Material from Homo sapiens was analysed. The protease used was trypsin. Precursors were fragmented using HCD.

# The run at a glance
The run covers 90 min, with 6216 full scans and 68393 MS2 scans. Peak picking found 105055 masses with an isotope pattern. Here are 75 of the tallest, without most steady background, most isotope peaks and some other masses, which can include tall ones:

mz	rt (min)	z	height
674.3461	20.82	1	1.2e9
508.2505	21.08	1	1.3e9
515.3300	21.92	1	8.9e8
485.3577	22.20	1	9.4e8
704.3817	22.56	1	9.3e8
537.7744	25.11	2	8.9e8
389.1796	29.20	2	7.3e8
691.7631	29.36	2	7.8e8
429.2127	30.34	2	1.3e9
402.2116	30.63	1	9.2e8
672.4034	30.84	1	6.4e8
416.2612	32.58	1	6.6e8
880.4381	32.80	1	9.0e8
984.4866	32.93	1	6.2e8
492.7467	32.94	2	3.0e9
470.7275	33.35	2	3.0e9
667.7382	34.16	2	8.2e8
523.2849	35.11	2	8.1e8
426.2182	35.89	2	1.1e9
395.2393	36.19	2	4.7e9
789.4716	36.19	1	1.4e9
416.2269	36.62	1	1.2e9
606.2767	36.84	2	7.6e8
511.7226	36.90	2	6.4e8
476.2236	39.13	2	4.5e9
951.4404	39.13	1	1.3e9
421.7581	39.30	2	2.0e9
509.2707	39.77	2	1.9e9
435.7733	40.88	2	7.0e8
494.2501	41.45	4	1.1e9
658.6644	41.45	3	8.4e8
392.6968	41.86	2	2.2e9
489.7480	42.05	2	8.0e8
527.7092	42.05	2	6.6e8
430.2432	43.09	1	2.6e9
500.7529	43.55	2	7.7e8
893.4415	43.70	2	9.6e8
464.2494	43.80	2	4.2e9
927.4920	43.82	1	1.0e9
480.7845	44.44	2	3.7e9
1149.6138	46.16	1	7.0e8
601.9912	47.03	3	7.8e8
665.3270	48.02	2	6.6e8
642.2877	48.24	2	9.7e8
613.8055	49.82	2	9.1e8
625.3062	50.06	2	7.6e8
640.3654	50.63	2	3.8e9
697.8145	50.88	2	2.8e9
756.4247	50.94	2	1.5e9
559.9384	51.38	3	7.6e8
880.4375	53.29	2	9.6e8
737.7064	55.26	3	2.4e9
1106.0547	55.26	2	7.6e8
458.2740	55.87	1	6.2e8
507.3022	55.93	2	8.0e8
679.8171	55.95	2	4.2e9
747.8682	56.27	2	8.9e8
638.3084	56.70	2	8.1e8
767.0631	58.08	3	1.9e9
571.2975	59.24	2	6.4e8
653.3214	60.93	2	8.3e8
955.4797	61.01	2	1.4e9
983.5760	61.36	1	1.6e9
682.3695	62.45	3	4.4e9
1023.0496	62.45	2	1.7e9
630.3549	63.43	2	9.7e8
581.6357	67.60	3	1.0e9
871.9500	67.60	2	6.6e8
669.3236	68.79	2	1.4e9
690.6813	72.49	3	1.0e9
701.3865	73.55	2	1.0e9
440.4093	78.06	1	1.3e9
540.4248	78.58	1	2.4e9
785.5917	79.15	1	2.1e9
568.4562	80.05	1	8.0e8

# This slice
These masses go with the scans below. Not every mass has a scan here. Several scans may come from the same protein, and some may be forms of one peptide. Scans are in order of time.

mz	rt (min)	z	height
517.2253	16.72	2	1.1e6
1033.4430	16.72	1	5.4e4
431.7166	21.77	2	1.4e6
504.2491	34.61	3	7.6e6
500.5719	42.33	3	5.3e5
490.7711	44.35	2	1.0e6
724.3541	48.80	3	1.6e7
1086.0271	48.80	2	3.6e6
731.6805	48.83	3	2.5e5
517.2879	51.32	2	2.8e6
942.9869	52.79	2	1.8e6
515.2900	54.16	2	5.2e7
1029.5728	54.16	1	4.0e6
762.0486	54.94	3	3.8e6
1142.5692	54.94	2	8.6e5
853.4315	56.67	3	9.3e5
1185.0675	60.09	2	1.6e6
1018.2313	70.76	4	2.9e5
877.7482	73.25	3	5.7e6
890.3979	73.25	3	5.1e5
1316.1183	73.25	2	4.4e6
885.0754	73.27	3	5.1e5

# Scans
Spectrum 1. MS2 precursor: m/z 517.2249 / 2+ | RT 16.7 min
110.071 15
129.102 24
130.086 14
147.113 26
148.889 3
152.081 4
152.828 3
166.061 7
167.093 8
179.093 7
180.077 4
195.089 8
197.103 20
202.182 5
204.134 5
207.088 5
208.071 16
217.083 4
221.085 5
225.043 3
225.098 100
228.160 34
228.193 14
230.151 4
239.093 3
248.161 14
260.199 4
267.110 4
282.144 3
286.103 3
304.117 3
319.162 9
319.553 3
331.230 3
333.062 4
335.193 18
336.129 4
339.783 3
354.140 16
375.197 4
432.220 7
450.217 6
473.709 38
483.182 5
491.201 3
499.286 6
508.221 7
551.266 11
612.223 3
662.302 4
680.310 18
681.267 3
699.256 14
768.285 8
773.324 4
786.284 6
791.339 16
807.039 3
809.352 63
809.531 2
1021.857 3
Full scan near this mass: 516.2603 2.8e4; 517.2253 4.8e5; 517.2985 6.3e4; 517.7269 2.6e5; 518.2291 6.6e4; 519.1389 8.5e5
Ion assignments: y1 +K at 147.113, y2 +T at 248.161, y3 +S at 335.193, y4 +D at 450.217, y5 +T at 551.266, y6 +E at 680.310, y7 +E at 809.352, y8++ +H at 473.709, b2 +SH at 225.098, b3 +E at 354.140, b4 +E at 483.182, b6 +TD at 699.256, b7 +S at 786.284, y1-H2O at 129.102, y1-NH3 at 130.086, y2-H2O at 230.151, y6-H2O at 662.302, y7-H2O at 791.339, b2-H2O at 207.088, b3-H2O at 336.129, b7-H2O at 768.285, a2 at 197.103, precursor-H2O++ at 508.221, internal TD at 217.083, internal HE at 267.110, immonium H at 110.071
Ranking:
  SHEETDSTK (prob. 0.99)

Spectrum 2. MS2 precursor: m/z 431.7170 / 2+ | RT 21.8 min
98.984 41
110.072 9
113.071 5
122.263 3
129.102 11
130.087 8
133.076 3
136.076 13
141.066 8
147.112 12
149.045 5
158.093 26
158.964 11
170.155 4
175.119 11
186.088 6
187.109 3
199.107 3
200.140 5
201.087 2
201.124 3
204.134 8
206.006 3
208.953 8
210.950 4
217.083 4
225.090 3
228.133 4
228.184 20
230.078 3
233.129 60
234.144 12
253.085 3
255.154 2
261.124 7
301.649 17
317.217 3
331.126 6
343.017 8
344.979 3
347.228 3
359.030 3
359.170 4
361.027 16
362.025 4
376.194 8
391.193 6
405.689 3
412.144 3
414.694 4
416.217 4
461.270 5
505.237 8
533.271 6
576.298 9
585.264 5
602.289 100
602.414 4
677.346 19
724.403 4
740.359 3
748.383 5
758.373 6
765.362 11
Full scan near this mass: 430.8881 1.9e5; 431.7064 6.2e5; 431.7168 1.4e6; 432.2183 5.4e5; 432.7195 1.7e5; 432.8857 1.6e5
Ion assignments: y1 +K at 147.112, y2 +S at 234.144, y3 +I at 347.228, y4 +N at 461.270, y5 +D at 576.298, y6 +T at 677.346, y7 +A at 748.383, b2 +NA at 186.088, y1-H2O at 129.102, y1-NH3 at 130.087, a2 at 158.093
Ranking:
  NATDNISK (prob. 0.99)

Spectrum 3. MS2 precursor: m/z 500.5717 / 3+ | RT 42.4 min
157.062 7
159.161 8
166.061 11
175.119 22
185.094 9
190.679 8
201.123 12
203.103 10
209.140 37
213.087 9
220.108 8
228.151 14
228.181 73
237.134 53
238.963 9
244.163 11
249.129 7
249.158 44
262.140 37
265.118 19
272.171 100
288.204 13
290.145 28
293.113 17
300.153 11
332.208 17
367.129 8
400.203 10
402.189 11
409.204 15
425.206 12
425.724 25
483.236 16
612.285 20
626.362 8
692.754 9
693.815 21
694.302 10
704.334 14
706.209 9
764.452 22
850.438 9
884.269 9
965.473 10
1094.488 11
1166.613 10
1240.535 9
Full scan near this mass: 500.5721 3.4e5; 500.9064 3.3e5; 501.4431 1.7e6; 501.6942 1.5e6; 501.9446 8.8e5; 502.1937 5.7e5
Ion assignments: y2 +DK at 262.140, y3 +F at 409.204, y7 at 850.438, y7++ at 425.724, y8 +N(deam) at 965.473, y8++ at 483.236, y10++ +EE at 612.285, y11++ +Y at 693.815, a2 at 249.158
Ranking:
  IYEEN(deam)DRAVFDK (prob. 0.99)

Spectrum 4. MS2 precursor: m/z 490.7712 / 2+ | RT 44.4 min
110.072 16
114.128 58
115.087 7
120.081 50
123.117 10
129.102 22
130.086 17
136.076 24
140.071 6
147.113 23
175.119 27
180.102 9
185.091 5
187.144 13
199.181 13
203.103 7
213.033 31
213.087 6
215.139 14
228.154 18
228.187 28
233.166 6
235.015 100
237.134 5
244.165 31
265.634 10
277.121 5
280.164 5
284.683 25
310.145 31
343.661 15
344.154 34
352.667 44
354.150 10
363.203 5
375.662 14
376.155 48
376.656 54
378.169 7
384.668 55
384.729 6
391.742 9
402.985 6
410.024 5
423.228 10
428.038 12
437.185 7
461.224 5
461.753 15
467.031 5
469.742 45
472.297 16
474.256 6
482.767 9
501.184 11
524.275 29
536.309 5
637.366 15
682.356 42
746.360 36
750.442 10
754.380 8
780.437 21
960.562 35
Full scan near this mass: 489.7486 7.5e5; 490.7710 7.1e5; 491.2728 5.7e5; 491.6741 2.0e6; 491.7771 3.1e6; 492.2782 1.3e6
Ion assignments: y1 +K at 147.113, y2 +M(diox) at 310.145, y3 +I at 423.228, y4 +T at 524.275, y6 +LI at 750.442, y1-H2O at 129.102, y1-NH3 at 130.086, b2-H2O at 213.087, a2 at 203.103
Ranking:
  ETLITIM(diox)K (prob. 0.40)
  anything else (prob. 0.60)

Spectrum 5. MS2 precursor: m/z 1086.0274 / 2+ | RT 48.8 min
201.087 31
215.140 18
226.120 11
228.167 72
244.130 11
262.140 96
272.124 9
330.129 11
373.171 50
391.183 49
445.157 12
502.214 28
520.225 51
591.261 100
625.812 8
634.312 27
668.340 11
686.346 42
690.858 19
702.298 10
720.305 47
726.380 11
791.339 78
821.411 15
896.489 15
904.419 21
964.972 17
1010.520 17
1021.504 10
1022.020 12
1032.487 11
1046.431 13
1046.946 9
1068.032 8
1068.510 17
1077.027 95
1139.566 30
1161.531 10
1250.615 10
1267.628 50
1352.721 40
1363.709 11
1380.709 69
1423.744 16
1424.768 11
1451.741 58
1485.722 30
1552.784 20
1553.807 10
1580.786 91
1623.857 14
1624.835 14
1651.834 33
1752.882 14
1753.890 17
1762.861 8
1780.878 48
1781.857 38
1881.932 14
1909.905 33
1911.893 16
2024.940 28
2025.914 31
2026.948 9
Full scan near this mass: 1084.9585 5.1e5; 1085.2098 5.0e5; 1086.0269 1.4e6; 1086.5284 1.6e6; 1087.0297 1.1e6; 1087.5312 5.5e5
Ion assignments: y2 +DK at 262.140, y3 +E at 391.183, y4 +E at 520.225, y5 +A at 591.261, y6 +E at 720.305, y7 +A at 791.339, y8 +I at 904.419, y9 +Q at 1032.487, y10 +E at 1161.531, y13 +PLN at 1485.722, y14++ +R at 821.411, y17++ +SAE at 964.972, y18++ +L at 1021.504, b6 at 686.346, b8 +PL at 896.489, b9 +N at 1010.520, b10 +E at 1139.566, b11 +Q at 1267.628, b11++ at 634.312, b12 +I at 1380.709, b12++ at 690.858, b13 +A at 1451.741, b13++ at 726.380, b14 +E at 1580.786, b15 +A at 1651.834, b16 +E at 1780.878, b17 +E at 1909.905, b18 +D at 2024.940, y2-H2O at 244.130, y3-H2O at 373.171, y4-H2O at 502.214, y6-H2O at 702.298, y17-NH3 at 1911.893, b6-H2O at 668.340, b11-NH3 at 1250.615, b11-NH3++ at 625.812, b12-NH3 at 1363.709, b16-H2O at 1762.861, a2 at 215.140, a12 at 1352.721, a13 at 1423.744, a16 at 1752.882, precursor-H2O++ at 1077.027, internal AE at 201.087, internal AEA at 272.124, internal EAE at 330.129, internal AEED at 445.157, a16 isotope at 1753.890
Ranking:
  ELSAERPLNEQIAEAEEDK (prob. 0.99)

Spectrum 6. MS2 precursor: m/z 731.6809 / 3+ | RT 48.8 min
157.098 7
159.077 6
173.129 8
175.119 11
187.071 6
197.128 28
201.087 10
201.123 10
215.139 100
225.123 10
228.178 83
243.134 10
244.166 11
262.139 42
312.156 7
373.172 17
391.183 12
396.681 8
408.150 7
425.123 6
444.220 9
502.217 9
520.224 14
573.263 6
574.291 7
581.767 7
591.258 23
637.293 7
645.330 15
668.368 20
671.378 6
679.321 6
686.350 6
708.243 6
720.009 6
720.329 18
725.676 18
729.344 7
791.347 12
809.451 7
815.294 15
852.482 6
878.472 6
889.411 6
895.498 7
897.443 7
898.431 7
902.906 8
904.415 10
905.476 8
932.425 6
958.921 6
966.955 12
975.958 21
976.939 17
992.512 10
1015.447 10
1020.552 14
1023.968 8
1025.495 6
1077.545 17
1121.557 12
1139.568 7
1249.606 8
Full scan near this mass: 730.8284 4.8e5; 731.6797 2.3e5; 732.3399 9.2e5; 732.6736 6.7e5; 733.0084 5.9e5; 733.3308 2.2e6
Against scan 5, this peptide measures about 21.98 Da heavier. Recurring here: that scan's b6, y2, y3, y4, y5, y7 and y8. Moved by the same mass, divided by the ion's charge: scan 5's y17++ to 975.958.
Ion assignments: y2 +DK at 262.139, y3 +E at 391.183, y4 +E at 520.224, y5 +A at 591.258, y7 +AE at 791.347, y8 +I at 904.415, y16++ at 932.425, y17++ +S at 975.958, b2 +EL at 243.134, b6 at 686.350, b18++ at 1023.968, y3-H2O at 373.172, y4-H2O at 502.217, y5-H2O at 573.263, y9-NH3 at 1015.447, y17-H2O++ at 966.955, b2-H2O at 225.123, b3-H2O at 312.156, b8-H2O at 878.472, b9-H2O at 992.512, a2 at 215.139, precursor-H2O+++ at 725.676, internal SA at 159.077, internal LS-CO at 173.129, internal AE at 201.087, internal LS at 201.123, internal SAER at 444.220
Ranking:
  ELSAERPLNEQIAEAEEDK, carrying a sodium ion in place of a proton (+21.982 Da) at an undetermined site (prob. 0.90)

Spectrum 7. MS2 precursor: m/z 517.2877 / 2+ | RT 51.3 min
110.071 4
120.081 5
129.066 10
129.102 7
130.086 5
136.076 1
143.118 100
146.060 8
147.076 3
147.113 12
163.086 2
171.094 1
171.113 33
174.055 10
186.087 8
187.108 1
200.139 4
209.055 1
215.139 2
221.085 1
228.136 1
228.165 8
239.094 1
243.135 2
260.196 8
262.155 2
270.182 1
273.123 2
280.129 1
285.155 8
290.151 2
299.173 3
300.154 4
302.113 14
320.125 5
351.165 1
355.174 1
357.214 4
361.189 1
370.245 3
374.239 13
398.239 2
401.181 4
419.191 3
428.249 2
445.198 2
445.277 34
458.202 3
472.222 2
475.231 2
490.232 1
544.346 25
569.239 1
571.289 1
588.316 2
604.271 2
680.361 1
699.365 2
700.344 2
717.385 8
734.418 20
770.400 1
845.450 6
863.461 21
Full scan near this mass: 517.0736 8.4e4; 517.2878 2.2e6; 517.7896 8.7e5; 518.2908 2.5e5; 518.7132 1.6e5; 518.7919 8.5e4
Ion assignments: y1 +K at 147.113, y2 +I at 260.196, y3 +N at 374.239, y4 +A at 445.277, y5 +V at 544.346, y6 +W(kyn) at 734.418, y7 +E at 863.461, b2 +GL at 171.113, b3 +E at 300.154, b4 +W(kyn) at 490.232, y1-H2O at 129.102, y1-NH3 at 130.086, y3-NH3 at 357.214, y4-NH3 at 428.249, y6-NH3 at 717.385, y7-H2O at 845.450, b4-H2O at 472.222, b5-H2O at 571.289, a2 at 143.118, internal AN at 186.087, internal NI-CO at 200.139, internal LE-CO at 215.139, internal NI at 228.136, internal LE at 243.135, internal W(kyn)V-CO at 262.155, internal VAN at 285.155, internal W(kyn)V at 290.151, internal ANI at 299.173, internal EW(kyn)-H2O at 302.113, internal EW(kyn) at 320.125, internal W(kyn)VA at 361.189, internal VANI at 398.239, internal EW(kyn)V-H2O at 401.181, internal EW(kyn)V at 419.191, internal W(kyn)VAN at 475.231
Ranking:
  GLEW(kyn)VANIK (prob. 0.90)

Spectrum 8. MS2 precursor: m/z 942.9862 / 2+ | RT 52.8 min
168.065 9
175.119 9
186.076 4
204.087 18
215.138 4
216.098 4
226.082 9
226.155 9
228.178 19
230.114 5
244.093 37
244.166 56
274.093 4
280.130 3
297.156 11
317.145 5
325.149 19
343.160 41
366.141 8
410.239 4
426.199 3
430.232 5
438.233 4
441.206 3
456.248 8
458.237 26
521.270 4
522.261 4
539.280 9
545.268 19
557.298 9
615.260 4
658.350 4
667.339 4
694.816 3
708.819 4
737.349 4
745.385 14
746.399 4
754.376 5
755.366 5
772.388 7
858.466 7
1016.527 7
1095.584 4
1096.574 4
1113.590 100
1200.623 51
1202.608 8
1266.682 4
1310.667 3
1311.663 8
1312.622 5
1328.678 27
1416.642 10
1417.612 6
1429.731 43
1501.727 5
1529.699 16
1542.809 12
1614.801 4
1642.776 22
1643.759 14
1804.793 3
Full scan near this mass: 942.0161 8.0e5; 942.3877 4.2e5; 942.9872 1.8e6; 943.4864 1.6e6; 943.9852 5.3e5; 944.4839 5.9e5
Ion assignments: y1 +R at 175.119, y11 at 1328.678, y12 +T at 1429.731, y13 +I at 1542.809, b3 +NVE at 343.160, b4 +I at 456.248, b5 +T at 557.298, y11-H2O at 1310.667, y11-NH3 at 1311.663, b3-H2O at 325.149, b4-H2O at 438.233, b5-H2O at 539.280
Ranking:
  NVEITEQLANGRHFTR (prob. 0.70)
  anything else (prob. 0.30)

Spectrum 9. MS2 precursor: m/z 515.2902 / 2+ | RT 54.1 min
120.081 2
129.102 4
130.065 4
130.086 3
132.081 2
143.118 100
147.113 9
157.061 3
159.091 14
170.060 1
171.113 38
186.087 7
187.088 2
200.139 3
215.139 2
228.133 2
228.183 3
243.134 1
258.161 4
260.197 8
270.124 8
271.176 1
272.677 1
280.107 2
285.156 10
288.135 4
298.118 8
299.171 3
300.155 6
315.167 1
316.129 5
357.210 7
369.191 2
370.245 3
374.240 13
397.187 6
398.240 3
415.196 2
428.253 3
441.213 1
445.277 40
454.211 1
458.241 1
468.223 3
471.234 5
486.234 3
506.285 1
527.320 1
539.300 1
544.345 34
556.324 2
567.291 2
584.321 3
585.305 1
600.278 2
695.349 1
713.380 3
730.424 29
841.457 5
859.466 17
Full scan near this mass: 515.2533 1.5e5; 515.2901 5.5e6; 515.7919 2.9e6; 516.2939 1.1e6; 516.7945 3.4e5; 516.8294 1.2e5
Compared with scan 7, this peptide measures about 3.99 Da lighter. Shared peaks include that scan's b2, b3, y1, y2, y3, y4 and y5. Moved by the same mass: scan 7's b4 to 486.234, y6 to 730.424, y7 to 859.466.
Ion assignments: y1 +K at 147.113, y2 +I at 260.197, y3 +N at 374.240, y4 +A at 445.277, y5 +V at 544.345, y5++ at 272.677, y6 +W at 730.424, y7 +E at 859.466, b2 +GL at 171.113, b3 +E at 300.155, b4 +W at 486.234, b5 +V at 585.305, y1-H2O at 129.102, y1-NH3 at 130.086, y3-NH3 at 357.210, y4-NH3 at 428.253, y5-NH3 at 527.320, y7-H2O at 841.457, b4-H2O at 468.223, b5-H2O at 567.291, a2 at 143.118, a4 at 458.241, precursor-H2O++ at 506.285, internal AN at 186.087, internal NI-CO at 200.139, internal LE-CO at 215.139, internal NI at 228.133, internal LE at 243.134, internal VAN at 285.156, internal EW-CO at 288.135, internal EW-H2O at 298.118, internal ANI at 299.171, internal EW at 316.129, internal EWV-H2O at 397.187, internal VANI at 398.240, internal EWV at 415.196, internal WVAN at 471.234, immonium W at 159.091
Ranking:
  GLEWVANIK (prob. 0.99)

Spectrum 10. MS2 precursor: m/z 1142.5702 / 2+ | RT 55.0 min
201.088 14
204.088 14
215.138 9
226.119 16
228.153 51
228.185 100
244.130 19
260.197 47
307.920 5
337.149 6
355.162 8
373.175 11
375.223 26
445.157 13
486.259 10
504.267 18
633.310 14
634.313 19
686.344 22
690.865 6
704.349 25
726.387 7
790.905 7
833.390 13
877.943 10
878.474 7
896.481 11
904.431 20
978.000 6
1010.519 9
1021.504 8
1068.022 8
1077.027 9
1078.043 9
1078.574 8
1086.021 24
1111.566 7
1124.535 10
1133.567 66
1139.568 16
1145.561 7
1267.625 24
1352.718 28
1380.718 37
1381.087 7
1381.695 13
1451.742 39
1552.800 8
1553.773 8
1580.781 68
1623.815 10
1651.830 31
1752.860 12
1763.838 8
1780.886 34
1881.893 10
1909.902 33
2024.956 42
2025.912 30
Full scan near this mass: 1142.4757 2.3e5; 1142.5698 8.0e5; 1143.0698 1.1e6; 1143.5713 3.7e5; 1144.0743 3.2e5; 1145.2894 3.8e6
Relative to scan 5, the neutral mass is about 113.09 Da heavier. Recurring here: that scan's b12++, b13, b13++, b14, b15, b16, b17 and b18. Shifted by that mass: that scan's y2 to 375.223 (y3 here), y3 to 504.267 (y4 here), y4 to 633.310 (y5 here), y5 to 704.349 (y6 here), y6 to 833.390 (y7 here).
Ion assignments: y2 +KI at 260.197, y3 +D at 375.223, y4 +E at 504.267, y5 +E at 633.310, y6 +A at 704.349, y7 +E at 833.390, y8 +A at 904.431, y10 +QI at 1145.561, y15++ at 877.943, y17++ +AE at 978.000, y18++ +S at 1021.504, y19++ +L at 1078.043, b6 at 686.344, b8 +PL at 896.481, b9 +N at 1010.519, b10 +E at 1139.568, b11 +Q at 1267.625, b11++ at 634.313, b12 +I at 1380.718, b12++ at 690.865, b13 +A at 1451.742, b13++ at 726.387, b14 +E at 1580.781, b14++ at 790.905, b15 +A at 1651.830, b16 +E at 1780.886, b17 +E at 1909.902, b18 +D at 2024.956, b19++ +K at 1077.027, y4-H2O at 486.259, b8-H2O at 878.474, b16-NH3 at 1763.838, b19-H2O++ at 1068.022, a2 at 215.138, a12 at 1352.718, a14 at 1552.800, precursor-H2O++ at 1133.567, internal AE at 201.088, internal DK at 244.130, internal EDK-H2O at 355.162, internal EDK at 373.175, internal AEED at 445.157
Ranking:
  ELSAERPLNEQIAEAEEDKI (prob. 0.99)

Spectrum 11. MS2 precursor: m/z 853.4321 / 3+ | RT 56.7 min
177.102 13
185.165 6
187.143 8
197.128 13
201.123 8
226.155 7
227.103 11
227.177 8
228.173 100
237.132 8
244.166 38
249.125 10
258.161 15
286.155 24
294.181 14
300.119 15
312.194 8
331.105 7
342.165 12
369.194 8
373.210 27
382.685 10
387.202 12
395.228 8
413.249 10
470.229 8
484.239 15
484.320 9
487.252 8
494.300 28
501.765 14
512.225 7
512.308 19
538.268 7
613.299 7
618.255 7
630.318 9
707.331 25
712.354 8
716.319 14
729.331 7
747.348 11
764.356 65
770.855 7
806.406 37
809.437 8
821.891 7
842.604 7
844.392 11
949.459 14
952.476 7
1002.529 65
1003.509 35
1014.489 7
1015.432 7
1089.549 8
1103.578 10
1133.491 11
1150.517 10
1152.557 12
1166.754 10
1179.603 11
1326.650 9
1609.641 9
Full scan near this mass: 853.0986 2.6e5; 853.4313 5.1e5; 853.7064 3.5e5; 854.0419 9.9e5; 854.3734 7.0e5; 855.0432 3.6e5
Ion assignments: y3 +PEK at 373.210, y4 +N at 487.252, y6 +GY at 707.331, y7 +V at 806.406, y9 +PV at 1002.529, y9++ at 501.765, y10 +T at 1103.578, b2 +VW at 286.155, b3 +T at 387.202, b10 at 1179.603, b11 +M(ox) at 1326.650, y4-NH3 at 470.229, b3-H2O at 369.194, a2 at 258.161
Ranking:
  VWTIVSHDLQM(ox)QTPVVGYNPEK with an M+1 precursor (prob. 0.85)
  VWTIVSHDLQM(ox)QTPVVGYNEPK with an M+1 precursor (prob. 0.05)

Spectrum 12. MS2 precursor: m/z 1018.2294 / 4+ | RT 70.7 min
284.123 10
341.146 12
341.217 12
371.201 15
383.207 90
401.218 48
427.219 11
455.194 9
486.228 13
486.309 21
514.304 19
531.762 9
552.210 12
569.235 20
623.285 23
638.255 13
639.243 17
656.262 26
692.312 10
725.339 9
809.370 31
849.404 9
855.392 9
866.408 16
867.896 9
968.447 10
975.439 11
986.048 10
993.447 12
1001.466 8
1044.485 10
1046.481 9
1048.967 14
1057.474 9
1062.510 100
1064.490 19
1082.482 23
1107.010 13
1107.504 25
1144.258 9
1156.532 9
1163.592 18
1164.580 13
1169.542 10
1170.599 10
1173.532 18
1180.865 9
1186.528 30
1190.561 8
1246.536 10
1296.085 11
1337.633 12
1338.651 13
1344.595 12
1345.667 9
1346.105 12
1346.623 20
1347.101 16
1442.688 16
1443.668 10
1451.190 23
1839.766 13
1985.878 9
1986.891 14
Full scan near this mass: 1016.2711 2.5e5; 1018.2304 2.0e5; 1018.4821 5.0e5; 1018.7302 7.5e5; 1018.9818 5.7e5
Ion assignments: y3 +HSK at 371.201, y4 +D at 486.228, y5 +H at 623.285, y6 +W at 809.370, y9 +PGV at 1062.510, y9++ at 531.762, y10 +Q at 1190.561, y11 +F at 1337.633, y14++ +EDQ at 855.392, y16 +FE at 1985.878, y16++ at 993.447, y17++ +Q at 1057.474, y18++ +V at 1107.010, y19++ +V at 1156.532, y22++ +TDY at 1346.105, y24++ +PI at 1451.190, b3 +LTW at 401.218, b4 +I at 514.304, b11 at 1169.542, y9-H2O at 1044.485, y10-NH3 at 1173.532, y17-NH3++ at 1048.967, y24-NH3++ at 1442.688, b3-H2O at 383.207, a4 at 486.309, internal PGDA at 341.146, internal PITD at 427.219, internal PGDANN at 569.235, internal PGVWHD at 692.312, y18++ isotope at 1107.504, y16 isotope at 1986.891
Ranking:
  LTWIPGDANNSPITDYVVQFEEDQFQPGVWHDHSK (prob. 0.90)

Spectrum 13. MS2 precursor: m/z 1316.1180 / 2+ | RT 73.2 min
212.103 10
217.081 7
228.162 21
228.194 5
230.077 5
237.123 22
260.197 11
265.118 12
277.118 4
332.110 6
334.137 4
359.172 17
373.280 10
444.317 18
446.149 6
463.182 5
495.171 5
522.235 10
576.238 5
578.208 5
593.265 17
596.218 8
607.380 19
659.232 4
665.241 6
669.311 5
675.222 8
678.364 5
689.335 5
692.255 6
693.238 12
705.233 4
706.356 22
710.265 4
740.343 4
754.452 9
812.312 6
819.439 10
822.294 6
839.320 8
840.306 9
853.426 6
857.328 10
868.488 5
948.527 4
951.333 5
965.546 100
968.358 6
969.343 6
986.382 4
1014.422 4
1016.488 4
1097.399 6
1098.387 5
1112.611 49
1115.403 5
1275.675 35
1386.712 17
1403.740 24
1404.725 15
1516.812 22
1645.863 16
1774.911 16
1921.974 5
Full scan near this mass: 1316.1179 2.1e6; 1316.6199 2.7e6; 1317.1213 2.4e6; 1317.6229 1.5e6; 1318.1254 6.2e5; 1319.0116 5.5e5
Ion assignments: y2 +LK at 260.197, y3 +L at 373.280, y4 +A at 444.317, y5 +Y at 607.380, y6 +F at 754.452, y7 +N at 868.488, y8 +P at 965.546, y9 +F at 1112.611, y10 +Y at 1275.675, y11 +Q at 1403.740, y12 +L at 1516.812, y13 +E at 1645.863, y14 +E at 1774.911, y15 +F at 1921.974, b2 +TY at 265.118, b5 +SED at 596.218, b6 +N at 710.265, b7 +F at 857.328, b8 +E at 986.382, b9 +E at 1115.403, y8-NH3 at 948.527, y11-NH3 at 1386.712, b3-H2O at 334.137, b4-H2O at 463.182, b5-H2O at 578.208, b6-H2O at 692.255, b6-NH3 at 693.238, b7-H2O at 839.320, b7-NH3 at 840.306, b8-H2O at 968.358, b8-NH3 at 969.343, b9-H2O at 1097.399, b9-NH3 at 1098.387, a2 at 237.123, internal PN at 212.103, internal SE at 217.081, internal DN at 230.077, internal FE at 277.118, internal SED at 332.110, internal FPN at 359.172, internal SEDN at 446.149, internal YSED at 495.171, internal YFPN at 522.235, internal PNFYAL at 706.356
Ranking:
  TYSEDNFEELQYFPNFYALLK (prob. 0.99)

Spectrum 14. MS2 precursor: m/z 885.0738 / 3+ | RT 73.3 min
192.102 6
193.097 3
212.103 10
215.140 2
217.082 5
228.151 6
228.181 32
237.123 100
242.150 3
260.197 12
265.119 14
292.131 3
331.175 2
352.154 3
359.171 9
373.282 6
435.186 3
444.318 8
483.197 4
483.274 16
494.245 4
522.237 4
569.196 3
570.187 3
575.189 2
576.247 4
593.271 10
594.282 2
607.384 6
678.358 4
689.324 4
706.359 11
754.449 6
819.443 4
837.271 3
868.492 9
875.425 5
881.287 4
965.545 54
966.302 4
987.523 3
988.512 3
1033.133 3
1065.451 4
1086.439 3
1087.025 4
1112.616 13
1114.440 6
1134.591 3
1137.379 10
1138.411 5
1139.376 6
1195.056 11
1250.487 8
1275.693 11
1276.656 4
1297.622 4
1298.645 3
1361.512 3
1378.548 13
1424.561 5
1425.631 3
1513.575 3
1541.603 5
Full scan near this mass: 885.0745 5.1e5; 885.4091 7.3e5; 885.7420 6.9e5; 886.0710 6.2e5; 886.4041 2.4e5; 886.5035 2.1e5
Relative to scan 13, this peptide measures about 21.98 Da heavier. Shared peaks include that scan's y3, y4, y5, y6, y7, y8, y9 and y10.
Ion assignments: y2 +LK at 260.197, y3 +L at 373.282, y4 +A at 444.318, y5 +Y at 607.384, y6 +F at 754.449, y7 +N at 868.492, y8 +P at 965.545, y8++ at 483.274, y9 +F at 1112.616, y10 +Y at 1275.693, y17++ at 1087.025, y19++ +SE at 1195.056, b2 +TY at 265.119, b3 +S at 352.154, b10 at 1250.487, b11 +Q at 1378.548, b12 +Y at 1541.603, b11-NH3 at 1361.512, a2 at 237.123, internal PN at 212.103, internal SE at 217.082, internal LQ at 242.150, internal QY at 292.131, internal FPN at 359.171, internal YFPN at 522.237, internal PNFYA at 593.271, internal PNFYAL at 706.359
Ranking:
  TYSEDNFEELQYFPNFYALLK with a sodium ion in place of a proton (+21.982 Da) (unlocalised) (prob. 0.90)

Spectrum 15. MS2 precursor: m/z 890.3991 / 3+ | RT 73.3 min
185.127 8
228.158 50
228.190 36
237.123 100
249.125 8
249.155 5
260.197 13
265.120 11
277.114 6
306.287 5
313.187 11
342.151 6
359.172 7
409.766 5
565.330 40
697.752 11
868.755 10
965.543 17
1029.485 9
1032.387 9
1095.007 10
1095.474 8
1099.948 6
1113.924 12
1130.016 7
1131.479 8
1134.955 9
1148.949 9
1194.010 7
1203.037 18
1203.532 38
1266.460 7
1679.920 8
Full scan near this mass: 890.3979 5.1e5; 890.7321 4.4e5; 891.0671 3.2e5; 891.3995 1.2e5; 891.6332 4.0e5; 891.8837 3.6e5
Ion assignments: y2 +LK at 260.197, y8 at 965.543, y17++ at 1095.007, y19++ +SE at 1203.037, b2 +TY at 265.120, b10 at 1266.460, a2 at 237.123, internal FPN at 359.172, y19++ isotope at 1203.532
Ranking:
  TYSEDNFEELQYFPNFYALLK, carrying a potassium ion in place of a proton (+37.956 Da) at an undetermined site (prob. 0.40)
  anything else (prob. 0.60)

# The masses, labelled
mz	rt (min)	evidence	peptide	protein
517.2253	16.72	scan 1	SHEETDSTK	SCG3
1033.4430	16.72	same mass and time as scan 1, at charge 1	SHEETDSTK	SCG3
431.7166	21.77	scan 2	NATDNISK	SCG3
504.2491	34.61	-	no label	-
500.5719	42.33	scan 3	IYEEN(deam)DRAVFDK	SCG3
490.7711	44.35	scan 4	ETLITIM(diox)K (only a guess)	SCG3, if the peptide is right
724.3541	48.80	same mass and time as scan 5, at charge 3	ELSAERPLNEQIAEAEEDK	SCG3
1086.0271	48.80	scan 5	ELSAERPLNEQIAEAEEDK	SCG3
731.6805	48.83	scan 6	ELSAERPLNEQIAEAEEDK + a sodium ion in place of a proton (+21.982 Da) (site open)	SCG3
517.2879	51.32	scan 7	GLEW(kyn)VANIK	IGHV3-7
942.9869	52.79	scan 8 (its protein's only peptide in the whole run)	NVEITEQLANGRHFTR (uncertain)	ATAD2, if the peptide is right (rests on one peptide)
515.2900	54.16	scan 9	GLEWVANIK	IGHV3-7
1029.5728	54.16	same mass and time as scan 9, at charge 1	GLEWVANIK	IGHV3-7
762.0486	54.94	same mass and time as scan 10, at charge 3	ELSAERPLNEQIAEAEEDKI	SCG3
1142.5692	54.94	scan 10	ELSAERPLNEQIAEAEEDKI	SCG3
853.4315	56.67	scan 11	VWTIVSHDLQM(ox)QTPVVGYNPEK with an M+1 precursor	CNTNAP2
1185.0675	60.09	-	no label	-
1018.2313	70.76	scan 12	LTWIPGDANNSPITDYVVQFEEDQFQPGVWHDHSK	NFASC
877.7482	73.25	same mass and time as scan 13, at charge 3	TYSEDNFEELQYFPNFYALLK	SCG3
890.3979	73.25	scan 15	TYSEDNFEELQYFPNFYALLK and a potassium ion in place of a proton (+37.956 Da), position not fixed by the fragments (only a guess)	SCG3, if the peptide is right
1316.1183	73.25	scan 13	TYSEDNFEELQYFPNFYALLK	SCG3
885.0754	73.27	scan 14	TYSEDNFEELQYFPNFYALLK with a sodium ion in place of a proton (+21.982 Da); the site is not settled	SCG3

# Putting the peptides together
- Scans 1, 2, 3, 5, 6, 10, 13 and 14: 6 peptides of Secretogranin-3 (SCG3, Q8WXD2). These scans cover residues 35-54, 159-170, 265-285, 346-353 and 362-370 of its 468 residues. Scans 4 and 15 may belong here too.